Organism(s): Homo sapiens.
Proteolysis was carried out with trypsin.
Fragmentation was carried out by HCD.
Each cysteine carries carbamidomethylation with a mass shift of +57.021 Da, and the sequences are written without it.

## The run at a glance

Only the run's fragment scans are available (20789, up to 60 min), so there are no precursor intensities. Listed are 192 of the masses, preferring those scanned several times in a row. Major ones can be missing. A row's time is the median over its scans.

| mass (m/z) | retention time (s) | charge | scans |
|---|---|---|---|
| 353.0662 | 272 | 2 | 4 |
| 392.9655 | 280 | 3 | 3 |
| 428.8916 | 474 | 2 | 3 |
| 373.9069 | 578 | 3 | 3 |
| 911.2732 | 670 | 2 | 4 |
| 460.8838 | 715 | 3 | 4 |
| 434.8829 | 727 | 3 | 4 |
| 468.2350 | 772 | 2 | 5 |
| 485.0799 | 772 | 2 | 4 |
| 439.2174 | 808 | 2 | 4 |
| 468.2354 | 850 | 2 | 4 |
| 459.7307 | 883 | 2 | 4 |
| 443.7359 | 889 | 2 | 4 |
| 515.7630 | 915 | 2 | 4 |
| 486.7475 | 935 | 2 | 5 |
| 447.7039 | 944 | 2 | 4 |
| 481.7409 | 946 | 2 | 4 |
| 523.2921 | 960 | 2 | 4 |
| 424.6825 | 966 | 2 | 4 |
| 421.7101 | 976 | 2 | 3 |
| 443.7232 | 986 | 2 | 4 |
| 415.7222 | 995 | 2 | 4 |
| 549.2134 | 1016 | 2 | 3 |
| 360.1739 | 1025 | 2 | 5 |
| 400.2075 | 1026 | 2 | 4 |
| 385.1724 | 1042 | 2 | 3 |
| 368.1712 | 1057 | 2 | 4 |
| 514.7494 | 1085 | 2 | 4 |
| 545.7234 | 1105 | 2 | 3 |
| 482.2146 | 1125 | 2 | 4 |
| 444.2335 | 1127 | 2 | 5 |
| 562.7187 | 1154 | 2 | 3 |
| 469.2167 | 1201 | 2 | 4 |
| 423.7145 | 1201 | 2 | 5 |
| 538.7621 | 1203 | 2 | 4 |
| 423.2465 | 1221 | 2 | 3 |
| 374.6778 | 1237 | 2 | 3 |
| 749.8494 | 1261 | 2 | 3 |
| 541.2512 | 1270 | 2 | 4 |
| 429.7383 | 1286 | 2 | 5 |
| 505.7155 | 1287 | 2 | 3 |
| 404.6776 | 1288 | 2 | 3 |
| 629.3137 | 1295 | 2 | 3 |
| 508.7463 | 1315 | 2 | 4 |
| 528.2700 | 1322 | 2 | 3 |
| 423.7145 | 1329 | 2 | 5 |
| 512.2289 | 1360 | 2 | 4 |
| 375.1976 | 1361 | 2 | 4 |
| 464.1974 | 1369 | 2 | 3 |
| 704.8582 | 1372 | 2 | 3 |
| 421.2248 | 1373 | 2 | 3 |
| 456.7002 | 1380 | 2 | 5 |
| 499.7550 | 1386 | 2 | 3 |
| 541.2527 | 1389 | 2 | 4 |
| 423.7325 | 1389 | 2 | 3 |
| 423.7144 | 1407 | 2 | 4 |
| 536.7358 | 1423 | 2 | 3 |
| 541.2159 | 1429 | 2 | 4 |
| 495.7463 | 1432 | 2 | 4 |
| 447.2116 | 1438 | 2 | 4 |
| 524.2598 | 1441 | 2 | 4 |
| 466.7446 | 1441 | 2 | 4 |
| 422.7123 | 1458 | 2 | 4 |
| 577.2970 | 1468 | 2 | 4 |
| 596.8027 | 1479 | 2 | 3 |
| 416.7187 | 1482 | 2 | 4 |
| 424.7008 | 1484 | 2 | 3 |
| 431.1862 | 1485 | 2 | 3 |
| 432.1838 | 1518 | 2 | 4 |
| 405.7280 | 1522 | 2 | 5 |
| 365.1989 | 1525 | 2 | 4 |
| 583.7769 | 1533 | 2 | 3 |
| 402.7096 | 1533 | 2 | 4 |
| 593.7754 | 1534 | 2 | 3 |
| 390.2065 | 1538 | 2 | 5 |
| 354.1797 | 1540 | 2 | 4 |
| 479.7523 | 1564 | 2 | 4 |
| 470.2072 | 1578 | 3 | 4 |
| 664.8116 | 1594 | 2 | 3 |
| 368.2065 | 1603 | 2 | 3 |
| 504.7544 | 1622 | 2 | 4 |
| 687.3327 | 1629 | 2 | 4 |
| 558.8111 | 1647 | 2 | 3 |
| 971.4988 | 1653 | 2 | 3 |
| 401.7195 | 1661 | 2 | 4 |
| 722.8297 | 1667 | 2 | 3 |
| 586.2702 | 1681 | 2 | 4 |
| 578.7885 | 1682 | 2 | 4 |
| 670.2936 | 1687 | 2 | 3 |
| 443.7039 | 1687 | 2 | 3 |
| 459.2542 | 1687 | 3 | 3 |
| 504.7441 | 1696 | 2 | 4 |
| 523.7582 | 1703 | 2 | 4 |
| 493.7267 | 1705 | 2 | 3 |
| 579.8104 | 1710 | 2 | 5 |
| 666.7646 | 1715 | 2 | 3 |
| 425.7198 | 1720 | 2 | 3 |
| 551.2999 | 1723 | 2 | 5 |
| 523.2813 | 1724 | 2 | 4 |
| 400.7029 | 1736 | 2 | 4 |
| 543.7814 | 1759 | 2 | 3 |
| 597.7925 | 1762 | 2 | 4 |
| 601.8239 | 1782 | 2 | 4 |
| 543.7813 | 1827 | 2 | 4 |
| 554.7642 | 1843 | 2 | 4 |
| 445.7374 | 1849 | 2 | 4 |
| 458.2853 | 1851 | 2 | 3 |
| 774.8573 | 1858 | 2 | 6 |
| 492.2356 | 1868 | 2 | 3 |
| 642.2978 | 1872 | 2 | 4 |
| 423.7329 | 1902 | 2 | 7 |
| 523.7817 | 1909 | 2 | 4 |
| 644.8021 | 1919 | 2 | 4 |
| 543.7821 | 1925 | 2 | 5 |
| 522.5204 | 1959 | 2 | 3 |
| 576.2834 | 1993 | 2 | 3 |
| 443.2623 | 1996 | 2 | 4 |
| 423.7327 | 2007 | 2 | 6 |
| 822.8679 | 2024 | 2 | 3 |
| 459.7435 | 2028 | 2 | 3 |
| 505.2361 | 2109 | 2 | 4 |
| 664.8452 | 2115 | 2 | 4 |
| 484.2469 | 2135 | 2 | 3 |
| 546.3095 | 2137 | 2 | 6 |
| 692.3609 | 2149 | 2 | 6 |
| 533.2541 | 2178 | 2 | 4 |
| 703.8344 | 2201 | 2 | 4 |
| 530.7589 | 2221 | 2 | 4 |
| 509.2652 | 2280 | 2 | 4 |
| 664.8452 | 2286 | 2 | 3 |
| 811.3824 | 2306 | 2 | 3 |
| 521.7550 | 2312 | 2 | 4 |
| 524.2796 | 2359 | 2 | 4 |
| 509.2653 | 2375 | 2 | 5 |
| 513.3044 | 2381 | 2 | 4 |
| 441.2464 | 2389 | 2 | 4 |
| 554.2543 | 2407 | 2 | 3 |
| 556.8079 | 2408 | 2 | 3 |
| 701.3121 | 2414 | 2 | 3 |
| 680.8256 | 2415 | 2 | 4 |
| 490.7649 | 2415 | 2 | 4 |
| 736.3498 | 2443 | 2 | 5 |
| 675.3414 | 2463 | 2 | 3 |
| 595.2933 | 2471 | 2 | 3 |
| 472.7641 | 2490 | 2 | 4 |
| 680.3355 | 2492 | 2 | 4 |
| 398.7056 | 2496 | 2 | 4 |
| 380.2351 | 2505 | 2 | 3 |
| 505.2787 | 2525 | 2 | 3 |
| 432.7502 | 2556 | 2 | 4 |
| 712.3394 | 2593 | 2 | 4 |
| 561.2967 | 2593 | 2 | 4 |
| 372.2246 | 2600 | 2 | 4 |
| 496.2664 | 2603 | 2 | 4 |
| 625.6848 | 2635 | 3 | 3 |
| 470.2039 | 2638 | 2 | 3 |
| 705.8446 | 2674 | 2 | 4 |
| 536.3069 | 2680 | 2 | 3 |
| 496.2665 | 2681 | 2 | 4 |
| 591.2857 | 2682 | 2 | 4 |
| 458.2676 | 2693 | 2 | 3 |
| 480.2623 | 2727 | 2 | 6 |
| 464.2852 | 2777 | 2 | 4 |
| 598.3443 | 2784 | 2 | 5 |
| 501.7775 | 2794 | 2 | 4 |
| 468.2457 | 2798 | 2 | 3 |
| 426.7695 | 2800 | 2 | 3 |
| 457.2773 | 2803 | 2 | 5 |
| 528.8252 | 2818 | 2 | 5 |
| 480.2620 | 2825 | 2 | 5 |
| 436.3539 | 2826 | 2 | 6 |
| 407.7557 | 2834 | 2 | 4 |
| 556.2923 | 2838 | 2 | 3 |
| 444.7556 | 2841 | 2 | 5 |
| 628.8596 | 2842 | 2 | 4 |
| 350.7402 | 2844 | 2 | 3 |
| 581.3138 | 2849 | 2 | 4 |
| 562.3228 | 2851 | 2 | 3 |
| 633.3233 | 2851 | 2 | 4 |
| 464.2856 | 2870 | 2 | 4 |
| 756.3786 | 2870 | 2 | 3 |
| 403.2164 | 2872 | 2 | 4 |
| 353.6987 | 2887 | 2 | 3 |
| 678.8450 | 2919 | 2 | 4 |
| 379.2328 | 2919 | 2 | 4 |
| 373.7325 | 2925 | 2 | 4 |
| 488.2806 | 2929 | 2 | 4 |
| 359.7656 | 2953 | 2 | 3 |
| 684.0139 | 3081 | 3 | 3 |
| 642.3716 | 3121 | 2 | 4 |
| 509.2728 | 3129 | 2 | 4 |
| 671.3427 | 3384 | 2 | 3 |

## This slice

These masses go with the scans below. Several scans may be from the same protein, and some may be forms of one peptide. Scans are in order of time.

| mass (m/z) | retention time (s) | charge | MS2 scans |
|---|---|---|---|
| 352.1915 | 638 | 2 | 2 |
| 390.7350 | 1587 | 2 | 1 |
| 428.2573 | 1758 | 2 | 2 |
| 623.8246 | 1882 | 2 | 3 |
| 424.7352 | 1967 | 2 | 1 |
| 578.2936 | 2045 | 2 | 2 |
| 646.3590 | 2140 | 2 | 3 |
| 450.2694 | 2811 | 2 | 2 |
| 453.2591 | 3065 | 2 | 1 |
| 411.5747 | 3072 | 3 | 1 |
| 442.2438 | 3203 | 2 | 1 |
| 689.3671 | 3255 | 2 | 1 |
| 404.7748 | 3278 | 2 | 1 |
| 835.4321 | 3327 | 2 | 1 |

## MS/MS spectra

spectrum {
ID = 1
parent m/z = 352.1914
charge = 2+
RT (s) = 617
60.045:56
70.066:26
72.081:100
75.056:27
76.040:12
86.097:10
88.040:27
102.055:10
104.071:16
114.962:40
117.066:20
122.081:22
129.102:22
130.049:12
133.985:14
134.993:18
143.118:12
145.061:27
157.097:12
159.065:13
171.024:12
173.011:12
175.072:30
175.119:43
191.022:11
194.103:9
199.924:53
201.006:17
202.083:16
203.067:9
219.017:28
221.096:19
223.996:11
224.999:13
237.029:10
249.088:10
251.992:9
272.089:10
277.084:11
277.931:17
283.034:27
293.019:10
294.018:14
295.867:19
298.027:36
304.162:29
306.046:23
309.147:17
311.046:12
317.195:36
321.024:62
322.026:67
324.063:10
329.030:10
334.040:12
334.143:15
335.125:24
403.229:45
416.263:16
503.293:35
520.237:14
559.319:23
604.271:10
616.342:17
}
Possible identities:
1. SGGVVER (confidence 0.99)
Source protein: Polyribonucleotide 5'-hydroxyl-kinase Clp1 (CLP1, Q92989)
What each peak is: y1 (175.119); y2 (304.162); y3 (403.229); y5 (559.319); y6 (616.342); b2 (145.061); b3 (202.083); a1 (60.045); a2 (117.066); immonium V (72.081); immonium E (102.055)

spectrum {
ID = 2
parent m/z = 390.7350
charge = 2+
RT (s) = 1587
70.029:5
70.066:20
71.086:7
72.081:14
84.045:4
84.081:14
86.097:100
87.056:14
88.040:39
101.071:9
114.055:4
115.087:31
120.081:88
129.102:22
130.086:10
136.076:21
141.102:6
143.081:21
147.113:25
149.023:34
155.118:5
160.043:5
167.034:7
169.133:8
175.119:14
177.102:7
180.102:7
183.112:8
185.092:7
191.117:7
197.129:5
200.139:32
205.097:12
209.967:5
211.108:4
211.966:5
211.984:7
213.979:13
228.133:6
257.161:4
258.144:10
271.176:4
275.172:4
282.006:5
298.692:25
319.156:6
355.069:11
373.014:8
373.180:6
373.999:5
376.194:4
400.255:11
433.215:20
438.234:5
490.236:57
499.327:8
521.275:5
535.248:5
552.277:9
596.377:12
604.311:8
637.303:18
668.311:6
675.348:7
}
Possible identities:
1. [+42.0106]-AAPVGPVK (confidence 0.99)
Source protein: Probable ATP-dependent RNA helicase DHX35 (DHX35, Q9H5Z1)
What each peak is: y1 (147.113); y4 (400.255); y5 (499.327); y6 (596.377); y6++ (298.692); b1 (114.055); b2 (185.092); b5 (438.234); y1-H2O (129.102); y1-NH3 (130.086); immonium P (70.066); immonium V (72.081); immonium K-NH3 (84.081)
Likely also present: AAFGGSGGR, 2+, precursor 390.19. Ions: b2 (143.081); y1 (175.119); y4 (376.194); y5 (433.215); y6 (490.236); y7 (637.303)

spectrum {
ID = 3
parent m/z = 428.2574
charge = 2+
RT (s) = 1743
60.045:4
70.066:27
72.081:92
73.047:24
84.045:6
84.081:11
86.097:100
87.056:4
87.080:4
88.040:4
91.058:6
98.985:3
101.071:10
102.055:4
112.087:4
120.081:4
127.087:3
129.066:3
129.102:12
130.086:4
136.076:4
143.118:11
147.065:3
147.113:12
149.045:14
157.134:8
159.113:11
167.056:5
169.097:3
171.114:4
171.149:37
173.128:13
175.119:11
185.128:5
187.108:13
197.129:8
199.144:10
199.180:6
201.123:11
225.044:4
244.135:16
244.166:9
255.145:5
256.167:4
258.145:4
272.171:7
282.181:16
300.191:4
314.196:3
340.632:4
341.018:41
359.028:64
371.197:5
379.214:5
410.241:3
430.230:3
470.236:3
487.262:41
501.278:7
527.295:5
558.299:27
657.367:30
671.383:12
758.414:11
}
Possible identities:
1. VVGVTQPR (confidence 0.98)
Source protein: Probable ATP-dependent RNA helicase DHX35 (DHX35, Q9H5Z1)
What each peak is: y1 (175.119); y2 (272.171); y4 (501.278); y6 (657.367); b2 (199.144); b3 (256.167); y2-NH3 (255.145); a2 (171.149); GVT internal (258.145); immonium P (70.066); immonium V (72.081); immonium Q-NH3 (84.045); immonium Q (101.071); immonium R-NH3 (112.087)
Likely also present: VSIAPSQR, 2+, precursor 429.25. Ions: b2 (187.108); b3 (300.191); y4 (487.262); y5 (558.299); y6 (671.383); y7 (758.414)

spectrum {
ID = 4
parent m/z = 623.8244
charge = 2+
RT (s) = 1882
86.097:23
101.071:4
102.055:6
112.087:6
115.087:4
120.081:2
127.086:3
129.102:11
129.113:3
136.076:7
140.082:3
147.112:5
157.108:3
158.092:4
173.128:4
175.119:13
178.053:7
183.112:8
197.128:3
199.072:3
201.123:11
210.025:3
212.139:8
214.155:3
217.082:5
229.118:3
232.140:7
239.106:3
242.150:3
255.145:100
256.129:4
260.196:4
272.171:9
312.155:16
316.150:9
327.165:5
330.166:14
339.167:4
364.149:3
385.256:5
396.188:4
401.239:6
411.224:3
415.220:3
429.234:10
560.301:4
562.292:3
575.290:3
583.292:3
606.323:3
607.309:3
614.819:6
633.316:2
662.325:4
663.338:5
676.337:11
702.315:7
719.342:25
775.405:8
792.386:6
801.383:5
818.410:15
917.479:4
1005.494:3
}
Possible identities:
1. LSEVVGSGK[+43.0058]DGR (confidence 0.85)
2. none of these (confidence 0.15)
Source protein: Lipoamide acyltransferase component of branched-chain alpha-keto acid dehydrogenase complex, mitochondrial (DBT, P11182)
What each peak is: y1 (175.119); y2 (232.140); y5 (575.290); y6 (662.325); y7 (719.342); y8 (818.410); y9 (917.479); b2 (201.123); b3 (330.166); b4 (429.234); y1-H2O (157.108); y1-NH3 (158.092); y7-NH3 (702.315); y8-NH3 (801.383); b2-H2O (183.112); b3-H2O (312.155); b4-H2O (411.224); a2 (173.128); a4 (401.239); prec-H2O++ (614.819); SEV internal (316.150); SEVV internal (415.220); immonium L/I (86.097); immonium E (102.055); immonium R-NH3 (112.087); immonium R (129.113)

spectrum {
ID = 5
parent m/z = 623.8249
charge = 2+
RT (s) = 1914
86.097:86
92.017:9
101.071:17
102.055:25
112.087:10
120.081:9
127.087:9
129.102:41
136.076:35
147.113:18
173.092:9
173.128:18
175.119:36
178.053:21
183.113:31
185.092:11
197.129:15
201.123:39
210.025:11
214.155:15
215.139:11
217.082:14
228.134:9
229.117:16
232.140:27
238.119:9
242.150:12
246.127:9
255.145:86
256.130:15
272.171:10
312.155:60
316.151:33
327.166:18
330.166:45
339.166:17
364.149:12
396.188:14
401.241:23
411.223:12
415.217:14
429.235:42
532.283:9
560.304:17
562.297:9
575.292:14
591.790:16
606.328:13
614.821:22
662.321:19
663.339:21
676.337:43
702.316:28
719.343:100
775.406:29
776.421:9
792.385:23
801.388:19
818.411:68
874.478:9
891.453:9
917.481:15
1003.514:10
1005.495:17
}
The same precursor as scan 4. Shared peaks include scan 4's b4, y1, y2, y5, y6, y7, y8 and y9.
Possible identities:
1. LSEVVGSGK[+43.0058]DGR (confidence 0.90)
Source protein: Lipoamide acyltransferase component of branched-chain alpha-keto acid dehydrogenase complex, mitochondrial (DBT, P11182)
What each peak is: y1 (175.119); y2 (232.140); y5 (575.292); y6 (662.321); y7 (719.343); y8 (818.411); y9 (917.481); b2 (201.123); b3 (330.166); b4 (429.235); y7-NH3 (702.316); y8-NH3 (801.388); b2-H2O (183.113); b3-H2O (312.155); b4-H2O (411.223); a2 (173.128); a4 (401.241); prec-H2O++ (614.821); SE internal (217.082); EV internal (229.117); SEV internal (316.151); SEVV internal (415.217); immonium L/I (86.097); immonium E (102.055); immonium R-NH3 (112.087)

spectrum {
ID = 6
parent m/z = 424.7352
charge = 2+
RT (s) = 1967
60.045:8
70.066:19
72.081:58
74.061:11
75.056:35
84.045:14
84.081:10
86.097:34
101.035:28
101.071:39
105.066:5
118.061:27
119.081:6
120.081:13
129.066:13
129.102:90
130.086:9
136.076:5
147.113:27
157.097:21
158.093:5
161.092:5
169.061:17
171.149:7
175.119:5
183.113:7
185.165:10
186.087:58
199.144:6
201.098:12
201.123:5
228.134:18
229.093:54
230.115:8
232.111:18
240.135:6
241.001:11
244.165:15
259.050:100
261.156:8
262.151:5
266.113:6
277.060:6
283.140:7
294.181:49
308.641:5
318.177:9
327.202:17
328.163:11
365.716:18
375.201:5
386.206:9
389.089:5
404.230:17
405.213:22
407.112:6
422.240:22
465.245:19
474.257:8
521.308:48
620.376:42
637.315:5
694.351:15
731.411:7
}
Possible identities:
1. [+43.0058]-GQVVQFK (confidence 0.90)
Source protein: Lipoamide acyltransferase component of branched-chain alpha-keto acid dehydrogenase complex, mitochondrial (DBT, P11182)
What each peak is: y1 (147.113); y2 (294.181); y3 (422.240); y4 (521.308); y4++ (261.156); y5 (620.376); b1 (101.035); b2 (229.093); b3 (328.163); y1-H2O (129.102); y1-NH3 (130.086); y3-H2O (404.230); y3-NH3 (405.213); y6-NH3 (731.411); a2 (201.098); QVV internal (327.202); VQF internal (375.201); immonium V (72.081); immonium Q-NH3 (84.045); immonium K-NH3 (84.081); immonium Q (101.071); immonium F (120.081)

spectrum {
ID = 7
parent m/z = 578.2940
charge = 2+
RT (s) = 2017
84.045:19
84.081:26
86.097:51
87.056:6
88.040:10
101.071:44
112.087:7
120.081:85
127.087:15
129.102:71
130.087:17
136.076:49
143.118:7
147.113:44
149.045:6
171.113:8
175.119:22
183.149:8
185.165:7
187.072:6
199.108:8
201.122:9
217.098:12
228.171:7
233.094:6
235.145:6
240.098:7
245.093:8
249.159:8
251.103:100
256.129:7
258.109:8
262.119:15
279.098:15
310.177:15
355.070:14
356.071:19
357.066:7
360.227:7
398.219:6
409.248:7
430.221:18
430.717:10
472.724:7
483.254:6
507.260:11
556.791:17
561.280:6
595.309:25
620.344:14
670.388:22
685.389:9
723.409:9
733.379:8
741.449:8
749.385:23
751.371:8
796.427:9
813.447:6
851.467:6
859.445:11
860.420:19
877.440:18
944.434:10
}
Possible identities: not identified

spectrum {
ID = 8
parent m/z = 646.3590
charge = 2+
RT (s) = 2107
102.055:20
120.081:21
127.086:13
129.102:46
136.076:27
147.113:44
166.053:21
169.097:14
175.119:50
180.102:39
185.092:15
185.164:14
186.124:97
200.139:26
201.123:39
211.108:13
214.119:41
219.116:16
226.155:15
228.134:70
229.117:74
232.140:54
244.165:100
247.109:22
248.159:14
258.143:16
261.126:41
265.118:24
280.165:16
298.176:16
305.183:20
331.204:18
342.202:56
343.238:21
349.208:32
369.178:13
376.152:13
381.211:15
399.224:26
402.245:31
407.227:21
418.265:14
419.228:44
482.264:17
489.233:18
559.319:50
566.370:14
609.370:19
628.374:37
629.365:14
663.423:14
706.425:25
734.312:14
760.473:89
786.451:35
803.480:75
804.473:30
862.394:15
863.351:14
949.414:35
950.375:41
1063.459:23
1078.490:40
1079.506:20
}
Possible identities:
1. VEIM[+15.9949]PPPPK[+43.0058]PK (confidence 0.90)
Source protein: Lipoamide acyltransferase component of branched-chain alpha-keto acid dehydrogenase complex, mitochondrial (DBT, P11182)
What each peak is: y1 (147.113); y2 (244.165); y5 (609.370); y6 (706.425); y7 (803.480); y7++ (402.245); b2 (229.117); b3 (342.202); b4 (489.233); y1-H2O (129.102); y2-H2O (226.155); y7-NH3 (786.451); b2-H2O (211.108); a2 (201.123); immonium E (102.055)

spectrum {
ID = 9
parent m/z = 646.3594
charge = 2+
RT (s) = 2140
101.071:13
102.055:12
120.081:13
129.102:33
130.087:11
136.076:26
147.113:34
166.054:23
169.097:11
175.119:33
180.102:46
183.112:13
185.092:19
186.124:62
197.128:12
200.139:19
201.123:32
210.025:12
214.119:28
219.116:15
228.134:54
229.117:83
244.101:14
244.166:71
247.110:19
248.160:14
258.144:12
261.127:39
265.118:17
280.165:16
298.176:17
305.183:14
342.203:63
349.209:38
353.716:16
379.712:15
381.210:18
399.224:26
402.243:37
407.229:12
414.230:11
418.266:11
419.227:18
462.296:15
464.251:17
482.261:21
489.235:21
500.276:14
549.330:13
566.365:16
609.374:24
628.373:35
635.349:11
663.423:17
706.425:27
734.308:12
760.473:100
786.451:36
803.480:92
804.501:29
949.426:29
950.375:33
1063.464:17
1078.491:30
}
Same precursor as scan 8. Shared peaks include scan 8's b3, b4, y1, y2, y5, y6, y7 and y7++.
Possible identities:
1. VEIM[+15.9949]PPPPK[+43.0058]PK (confidence 0.90)
Source protein: Lipoamide acyltransferase component of branched-chain alpha-keto acid dehydrogenase complex, mitochondrial (DBT, P11182)
What each peak is: y1 (147.113); y2 (244.166); y5 (609.374); y6 (706.425); y6++ (353.716); y7 (803.480); y7++ (402.243); b2 (229.117); b3 (342.203); b4 (489.235); y1-H2O (129.102); y1-NH3 (130.087); y7-NH3 (786.451); a2 (201.123); immonium E (102.055)

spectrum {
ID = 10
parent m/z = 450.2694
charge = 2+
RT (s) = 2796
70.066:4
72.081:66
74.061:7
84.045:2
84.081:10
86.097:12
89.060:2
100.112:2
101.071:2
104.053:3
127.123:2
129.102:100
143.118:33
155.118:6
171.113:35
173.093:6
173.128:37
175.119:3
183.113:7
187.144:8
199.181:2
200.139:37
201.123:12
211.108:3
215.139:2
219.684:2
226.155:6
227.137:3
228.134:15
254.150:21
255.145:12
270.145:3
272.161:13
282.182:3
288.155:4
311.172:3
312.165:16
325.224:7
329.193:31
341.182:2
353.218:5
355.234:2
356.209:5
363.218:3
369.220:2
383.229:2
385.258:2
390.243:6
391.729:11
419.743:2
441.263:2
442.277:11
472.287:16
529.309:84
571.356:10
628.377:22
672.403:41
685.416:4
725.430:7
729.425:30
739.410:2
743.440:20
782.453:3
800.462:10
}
Possible identities:
1. [+43.0058]-LLSTLGPR (confidence 0.70)
2. [+43.0058]-LLTSLGPR (confidence 0.20)
The order of two neighbouring residues is in doubt.
Source protein: Spectrin beta chain, non-erythrocytic 5 (SPTBN5, Q9NRC6), if the peptide is right
What each peak is, assuming the first: y1 (175.119); y3 (329.193); y4 (442.277); y7 (743.440); b5 (571.356); b6 (628.377); b7 (725.430); y2-NH3 (255.145); y3-NH3 (312.165); y7-H2O++ (363.218); a1 (129.102); prec-H2O++ (441.263); TLG-H2O internal (254.150); TLG internal (272.161); immonium P (70.066); immonium T (74.061); immonium L/I (86.097)

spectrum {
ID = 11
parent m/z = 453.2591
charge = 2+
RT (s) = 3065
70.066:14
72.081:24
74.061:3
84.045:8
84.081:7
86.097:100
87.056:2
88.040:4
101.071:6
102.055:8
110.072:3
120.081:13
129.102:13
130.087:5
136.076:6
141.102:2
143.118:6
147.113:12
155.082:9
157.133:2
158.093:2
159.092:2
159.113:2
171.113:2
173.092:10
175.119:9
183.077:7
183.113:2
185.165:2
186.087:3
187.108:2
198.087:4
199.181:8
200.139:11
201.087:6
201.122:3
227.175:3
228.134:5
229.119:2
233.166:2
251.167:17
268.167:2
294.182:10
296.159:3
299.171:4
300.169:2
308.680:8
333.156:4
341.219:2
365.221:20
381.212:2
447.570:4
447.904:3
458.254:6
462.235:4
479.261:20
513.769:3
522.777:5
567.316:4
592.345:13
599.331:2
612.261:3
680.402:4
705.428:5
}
Possible identities:
1. EALINAFK (confidence 0.99)
Source protein: [Pyruvate dehydrogenase [acetyl-transferring]]-phosphatase 1, mitochondrial (PDP1, Q9P0J1)
What each peak is: y1 (147.113); y2 (294.182); y3 (365.221); y4 (479.261); y5 (592.345); y6 (705.428); b2 (201.087); y1-H2O (129.102); y1-NH3 (130.087); y4-NH3 (462.235); b2-H2O (183.077); b3-H2O (296.159); a1 (102.055); a2 (173.092); NA-CO internal (158.093); NA internal (186.087); LI-CO internal (199.181); IN-CO internal (200.139); LI internal (227.175); IN internal (228.134); INA internal (299.171); NAF internal (333.156); LIN internal (341.219); immonium E-H2O (84.045); immonium K-NH3 (84.081); immonium L/I (86.097); immonium N (87.056); immonium F (120.081)

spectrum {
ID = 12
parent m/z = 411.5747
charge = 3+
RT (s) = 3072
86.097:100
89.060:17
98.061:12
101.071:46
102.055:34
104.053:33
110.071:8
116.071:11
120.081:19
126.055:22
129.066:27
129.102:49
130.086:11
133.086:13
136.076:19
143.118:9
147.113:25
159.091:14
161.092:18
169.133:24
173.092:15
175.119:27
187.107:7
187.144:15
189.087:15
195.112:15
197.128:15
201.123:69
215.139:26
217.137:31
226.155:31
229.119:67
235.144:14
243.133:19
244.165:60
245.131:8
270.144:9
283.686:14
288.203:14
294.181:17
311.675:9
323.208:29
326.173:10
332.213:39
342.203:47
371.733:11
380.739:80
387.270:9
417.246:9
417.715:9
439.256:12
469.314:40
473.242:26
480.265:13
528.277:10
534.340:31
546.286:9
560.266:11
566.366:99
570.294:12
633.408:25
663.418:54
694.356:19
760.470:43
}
Against scan 8, this peptide measures about 59.00 Da lighter. Shared peaks include scan 8's b2, b3, y1 and y2.
Possible identities:
1. VEIMPPPPKPK (confidence 0.99)
Source protein: Lipoamide acyltransferase component of branched-chain alpha-keto acid dehydrogenase complex, mitochondrial (DBT, P11182)
What each peak is: y1 (147.113); y2 (244.165); y4 (469.314); y5 (566.366); y5++ (283.686); y6 (663.418); y6++ (332.213); y7 (760.470); y7++ (380.739); b2 (229.119); b3 (342.203); b4 (473.242); b5 (570.294); y1-H2O (129.102); y1-NH3 (130.086); y2-H2O (226.155); a2 (201.123); PP internal (195.112); EI-CO internal (215.139); IM-CO internal (217.137); EI internal (243.133); IM internal (245.131); PPK internal (323.208); immonium L/I (86.097); immonium E (102.055); immonium M (104.053)

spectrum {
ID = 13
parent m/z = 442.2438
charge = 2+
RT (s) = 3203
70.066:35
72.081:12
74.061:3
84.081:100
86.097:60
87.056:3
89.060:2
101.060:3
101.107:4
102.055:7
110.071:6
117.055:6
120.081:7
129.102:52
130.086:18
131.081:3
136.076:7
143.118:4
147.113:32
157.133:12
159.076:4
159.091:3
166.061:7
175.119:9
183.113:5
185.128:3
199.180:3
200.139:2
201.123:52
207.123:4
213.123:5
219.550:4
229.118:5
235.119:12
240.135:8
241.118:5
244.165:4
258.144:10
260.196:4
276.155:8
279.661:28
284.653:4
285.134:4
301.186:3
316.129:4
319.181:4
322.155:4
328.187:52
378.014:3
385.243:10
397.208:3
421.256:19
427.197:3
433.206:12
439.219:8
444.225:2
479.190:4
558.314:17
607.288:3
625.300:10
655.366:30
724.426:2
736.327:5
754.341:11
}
Possible identities:
1. DLPHFVR (confidence 0.80)
2. none of these (confidence 0.20)
Source protein: Polyribonucleotide 5'-hydroxyl-kinase Clp1 (CLP1, Q92989), if the peptide is right
What each peak is: y1 (175.119); y3 (421.256); y4 (558.314); y4++ (279.661); y5 (655.366); y5++ (328.187); b2 (229.118); a2 (201.123); PH-CO internal (207.123); PH internal (235.119); HF internal (285.134); immonium P (70.066); immonium V (72.081); immonium L/I (86.097); immonium H (110.071); immonium F (120.081)

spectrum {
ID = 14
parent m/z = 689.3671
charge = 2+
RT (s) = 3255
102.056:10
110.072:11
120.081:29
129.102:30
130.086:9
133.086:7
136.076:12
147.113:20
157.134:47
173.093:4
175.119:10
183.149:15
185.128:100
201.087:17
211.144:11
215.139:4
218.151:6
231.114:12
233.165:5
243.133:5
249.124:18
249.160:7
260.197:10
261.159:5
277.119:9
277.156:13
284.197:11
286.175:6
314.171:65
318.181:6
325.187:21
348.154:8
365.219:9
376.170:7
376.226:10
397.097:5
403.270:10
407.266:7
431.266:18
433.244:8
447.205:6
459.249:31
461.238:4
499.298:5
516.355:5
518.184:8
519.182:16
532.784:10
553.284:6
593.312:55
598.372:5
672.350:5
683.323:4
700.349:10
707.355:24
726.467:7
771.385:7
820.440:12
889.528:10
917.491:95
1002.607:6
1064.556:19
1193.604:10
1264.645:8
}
Possible identities:
1. IAEFPLNPMFAK (confidence 0.99)
Source protein: Probable ATP-dependent RNA helicase DHX35 (DHX35, Q9H5Z1)
What each peak is: y1 (147.113); y2 (218.151); y3 (365.219); y5 (593.312); y6 (707.355); y7 (820.440); y8 (917.491); y8++ (459.249); y9 (1064.556); y9++ (532.784); y10 (1193.604); y11 (1264.645); b2 (185.128); b3 (314.171); b4 (461.238); y1-H2O (129.102); y1-NH3 (130.086); a2 (157.134); a3 (286.175); a4 (433.244); AE-CO internal (173.093); PL-CO internal (183.149); AE internal (201.087); PL internal (211.144); EF-CO internal (249.124); EF internal (277.119); PLN internal (325.187); AEF internal (348.154); PMF internal (376.170); PMFA internal (447.205); PLNPM internal (553.284); PLNPMF internal (700.349); immonium E (102.056); immonium F (120.081)
Likely also present: LYVIYKVPQVR, 2+, precursor 689.42. Ions: y1 (175.119); b2 (277.156); b3 (376.226); y4 (499.298); y5 (598.372); y6 (726.467); y7 (889.528); y8 (1002.607)

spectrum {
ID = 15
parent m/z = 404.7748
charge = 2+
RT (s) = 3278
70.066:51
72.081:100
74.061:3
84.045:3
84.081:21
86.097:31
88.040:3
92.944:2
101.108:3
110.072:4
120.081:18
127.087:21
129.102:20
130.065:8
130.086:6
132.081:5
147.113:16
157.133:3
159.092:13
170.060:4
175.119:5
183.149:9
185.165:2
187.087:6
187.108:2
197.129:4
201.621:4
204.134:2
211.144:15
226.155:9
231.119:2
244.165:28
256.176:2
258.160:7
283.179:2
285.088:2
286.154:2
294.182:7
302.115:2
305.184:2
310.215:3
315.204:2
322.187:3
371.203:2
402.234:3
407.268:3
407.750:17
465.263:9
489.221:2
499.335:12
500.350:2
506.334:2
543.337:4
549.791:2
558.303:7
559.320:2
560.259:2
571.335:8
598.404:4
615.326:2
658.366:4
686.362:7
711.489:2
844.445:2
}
Possible identities:
1. IPVPRVK (confidence 0.80)
2. none of these (confidence 0.20)
Source protein: Kalirin (KALRN, O60229), if the peptide is right
What each peak is: y1 (147.113); y4 (499.335); y5 (598.404); b2 (211.144); b3 (310.215); b4 (407.268); y1-H2O (129.102); y1-NH3 (130.086); a2 (183.149); PV internal (197.129); RV internal (256.176); PVP internal (294.182); immonium P (70.066); immonium V (72.081); immonium K-NH3 (84.081); immonium L/I (86.097); immonium K (101.108)

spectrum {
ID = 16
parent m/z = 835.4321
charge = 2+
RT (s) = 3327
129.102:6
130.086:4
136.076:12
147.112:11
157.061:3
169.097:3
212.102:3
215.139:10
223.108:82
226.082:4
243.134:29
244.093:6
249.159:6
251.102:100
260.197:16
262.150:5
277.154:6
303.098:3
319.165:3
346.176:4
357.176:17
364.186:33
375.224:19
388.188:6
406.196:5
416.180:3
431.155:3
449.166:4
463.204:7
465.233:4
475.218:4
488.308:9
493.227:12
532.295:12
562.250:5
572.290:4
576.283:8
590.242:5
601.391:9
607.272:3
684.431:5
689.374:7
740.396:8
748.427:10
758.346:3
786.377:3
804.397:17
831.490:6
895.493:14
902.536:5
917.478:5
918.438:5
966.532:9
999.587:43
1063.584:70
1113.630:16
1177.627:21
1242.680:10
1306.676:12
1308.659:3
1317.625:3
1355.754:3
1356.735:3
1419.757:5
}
Possible identities:
1. SYLENPAFM[+15.9949]LLDLK (confidence 0.99)
Source protein: Lipoamide acyltransferase component of branched-chain alpha-keto acid dehydrogenase complex, mitochondrial (DBT, P11182)
What each peak is: y1 (147.112); y2 (260.197); y3 (375.224); y4 (488.308); y5 (601.391); y6 (748.427); y7 (895.493); y8 (966.532); y9 (1063.584); y9++ (532.295); y10 (1177.627); y11 (1306.676); y12 (1419.757); b2 (251.102); b3 (364.186); b4 (493.227); b5 (607.272); y1-H2O (129.102); y1-NH3 (130.086); y6-CH4SO (684.431); y8-CH4SO (902.536); y9-CH4SO (999.587); y10-CH4SO (1113.630); y12-CH4SO (1355.754); b3-H2O (346.176); b4-H2O (475.218); b5-NH3 (590.242); a2 (223.108); a4 (465.233); PA internal (169.097); NP internal (212.102); LE-CO internal (215.139); EN-H2O internal (226.082); LE internal (243.134); EN internal (244.093); YL-CO internal (249.159); YL internal (277.154); LEN internal (357.176); YLE-H2O internal (388.188); YLE internal (406.196); PAFM[+15.9949]L internal (576.283); immonium Y (136.076)

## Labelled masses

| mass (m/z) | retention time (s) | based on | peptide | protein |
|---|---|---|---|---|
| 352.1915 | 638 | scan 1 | SGGVVER | CLP1 |
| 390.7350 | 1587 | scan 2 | [+42.0106]-AAPVGPVK | DHX35 |
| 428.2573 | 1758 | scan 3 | VVGVTQPR | DHX35 |
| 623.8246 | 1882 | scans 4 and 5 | LSEVVGSGK[+43.0058]DGR | DBT |
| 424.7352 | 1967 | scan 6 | [+43.0058]-GQVVQFK | DBT |
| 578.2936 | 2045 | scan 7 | not assigned | - |
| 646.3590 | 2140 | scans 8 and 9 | VEIM[+15.9949]PPPPK[+43.0058]PK | DBT |
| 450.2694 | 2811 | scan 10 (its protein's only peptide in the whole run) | [+43.0058]-LLSTLGPR (uncertain) | SPTBN5, if the peptide is right (rests on one peptide) |
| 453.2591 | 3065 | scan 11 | EALINAFK | PDP1 |
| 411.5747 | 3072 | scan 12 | VEIMPPPPKPK | DBT |
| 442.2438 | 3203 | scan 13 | DLPHFVR (uncertain) | CLP1, if the peptide is right |
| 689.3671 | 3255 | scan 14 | IAEFPLNPMFAK | DHX35 |
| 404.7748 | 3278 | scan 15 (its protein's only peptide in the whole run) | IPVPRVK (uncertain) | KALRN, if the peptide is right (rests on one peptide) |
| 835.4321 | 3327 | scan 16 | SYLENPAFM[+15.9949]LLDLK | DBT |

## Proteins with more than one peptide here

- Scans 2, 3 and 14: 3 peptides of Probable ATP-dependent RNA helicase DHX35 (DHX35, Q9H5Z1). These scans cover residues 2-9, 102-109 and 483-494 of its 703 residues.
- Scans 4, 5, 6, 8, 9, 12 and 16: 4 peptides of Lipoamide acyltransferase component of branched-chain alpha-keto acid dehydrogenase complex, mitochondrial (DBT, P11182). These scans cover residues 62-68, 188-199, 223-233 and 469-482 of its 482 residues.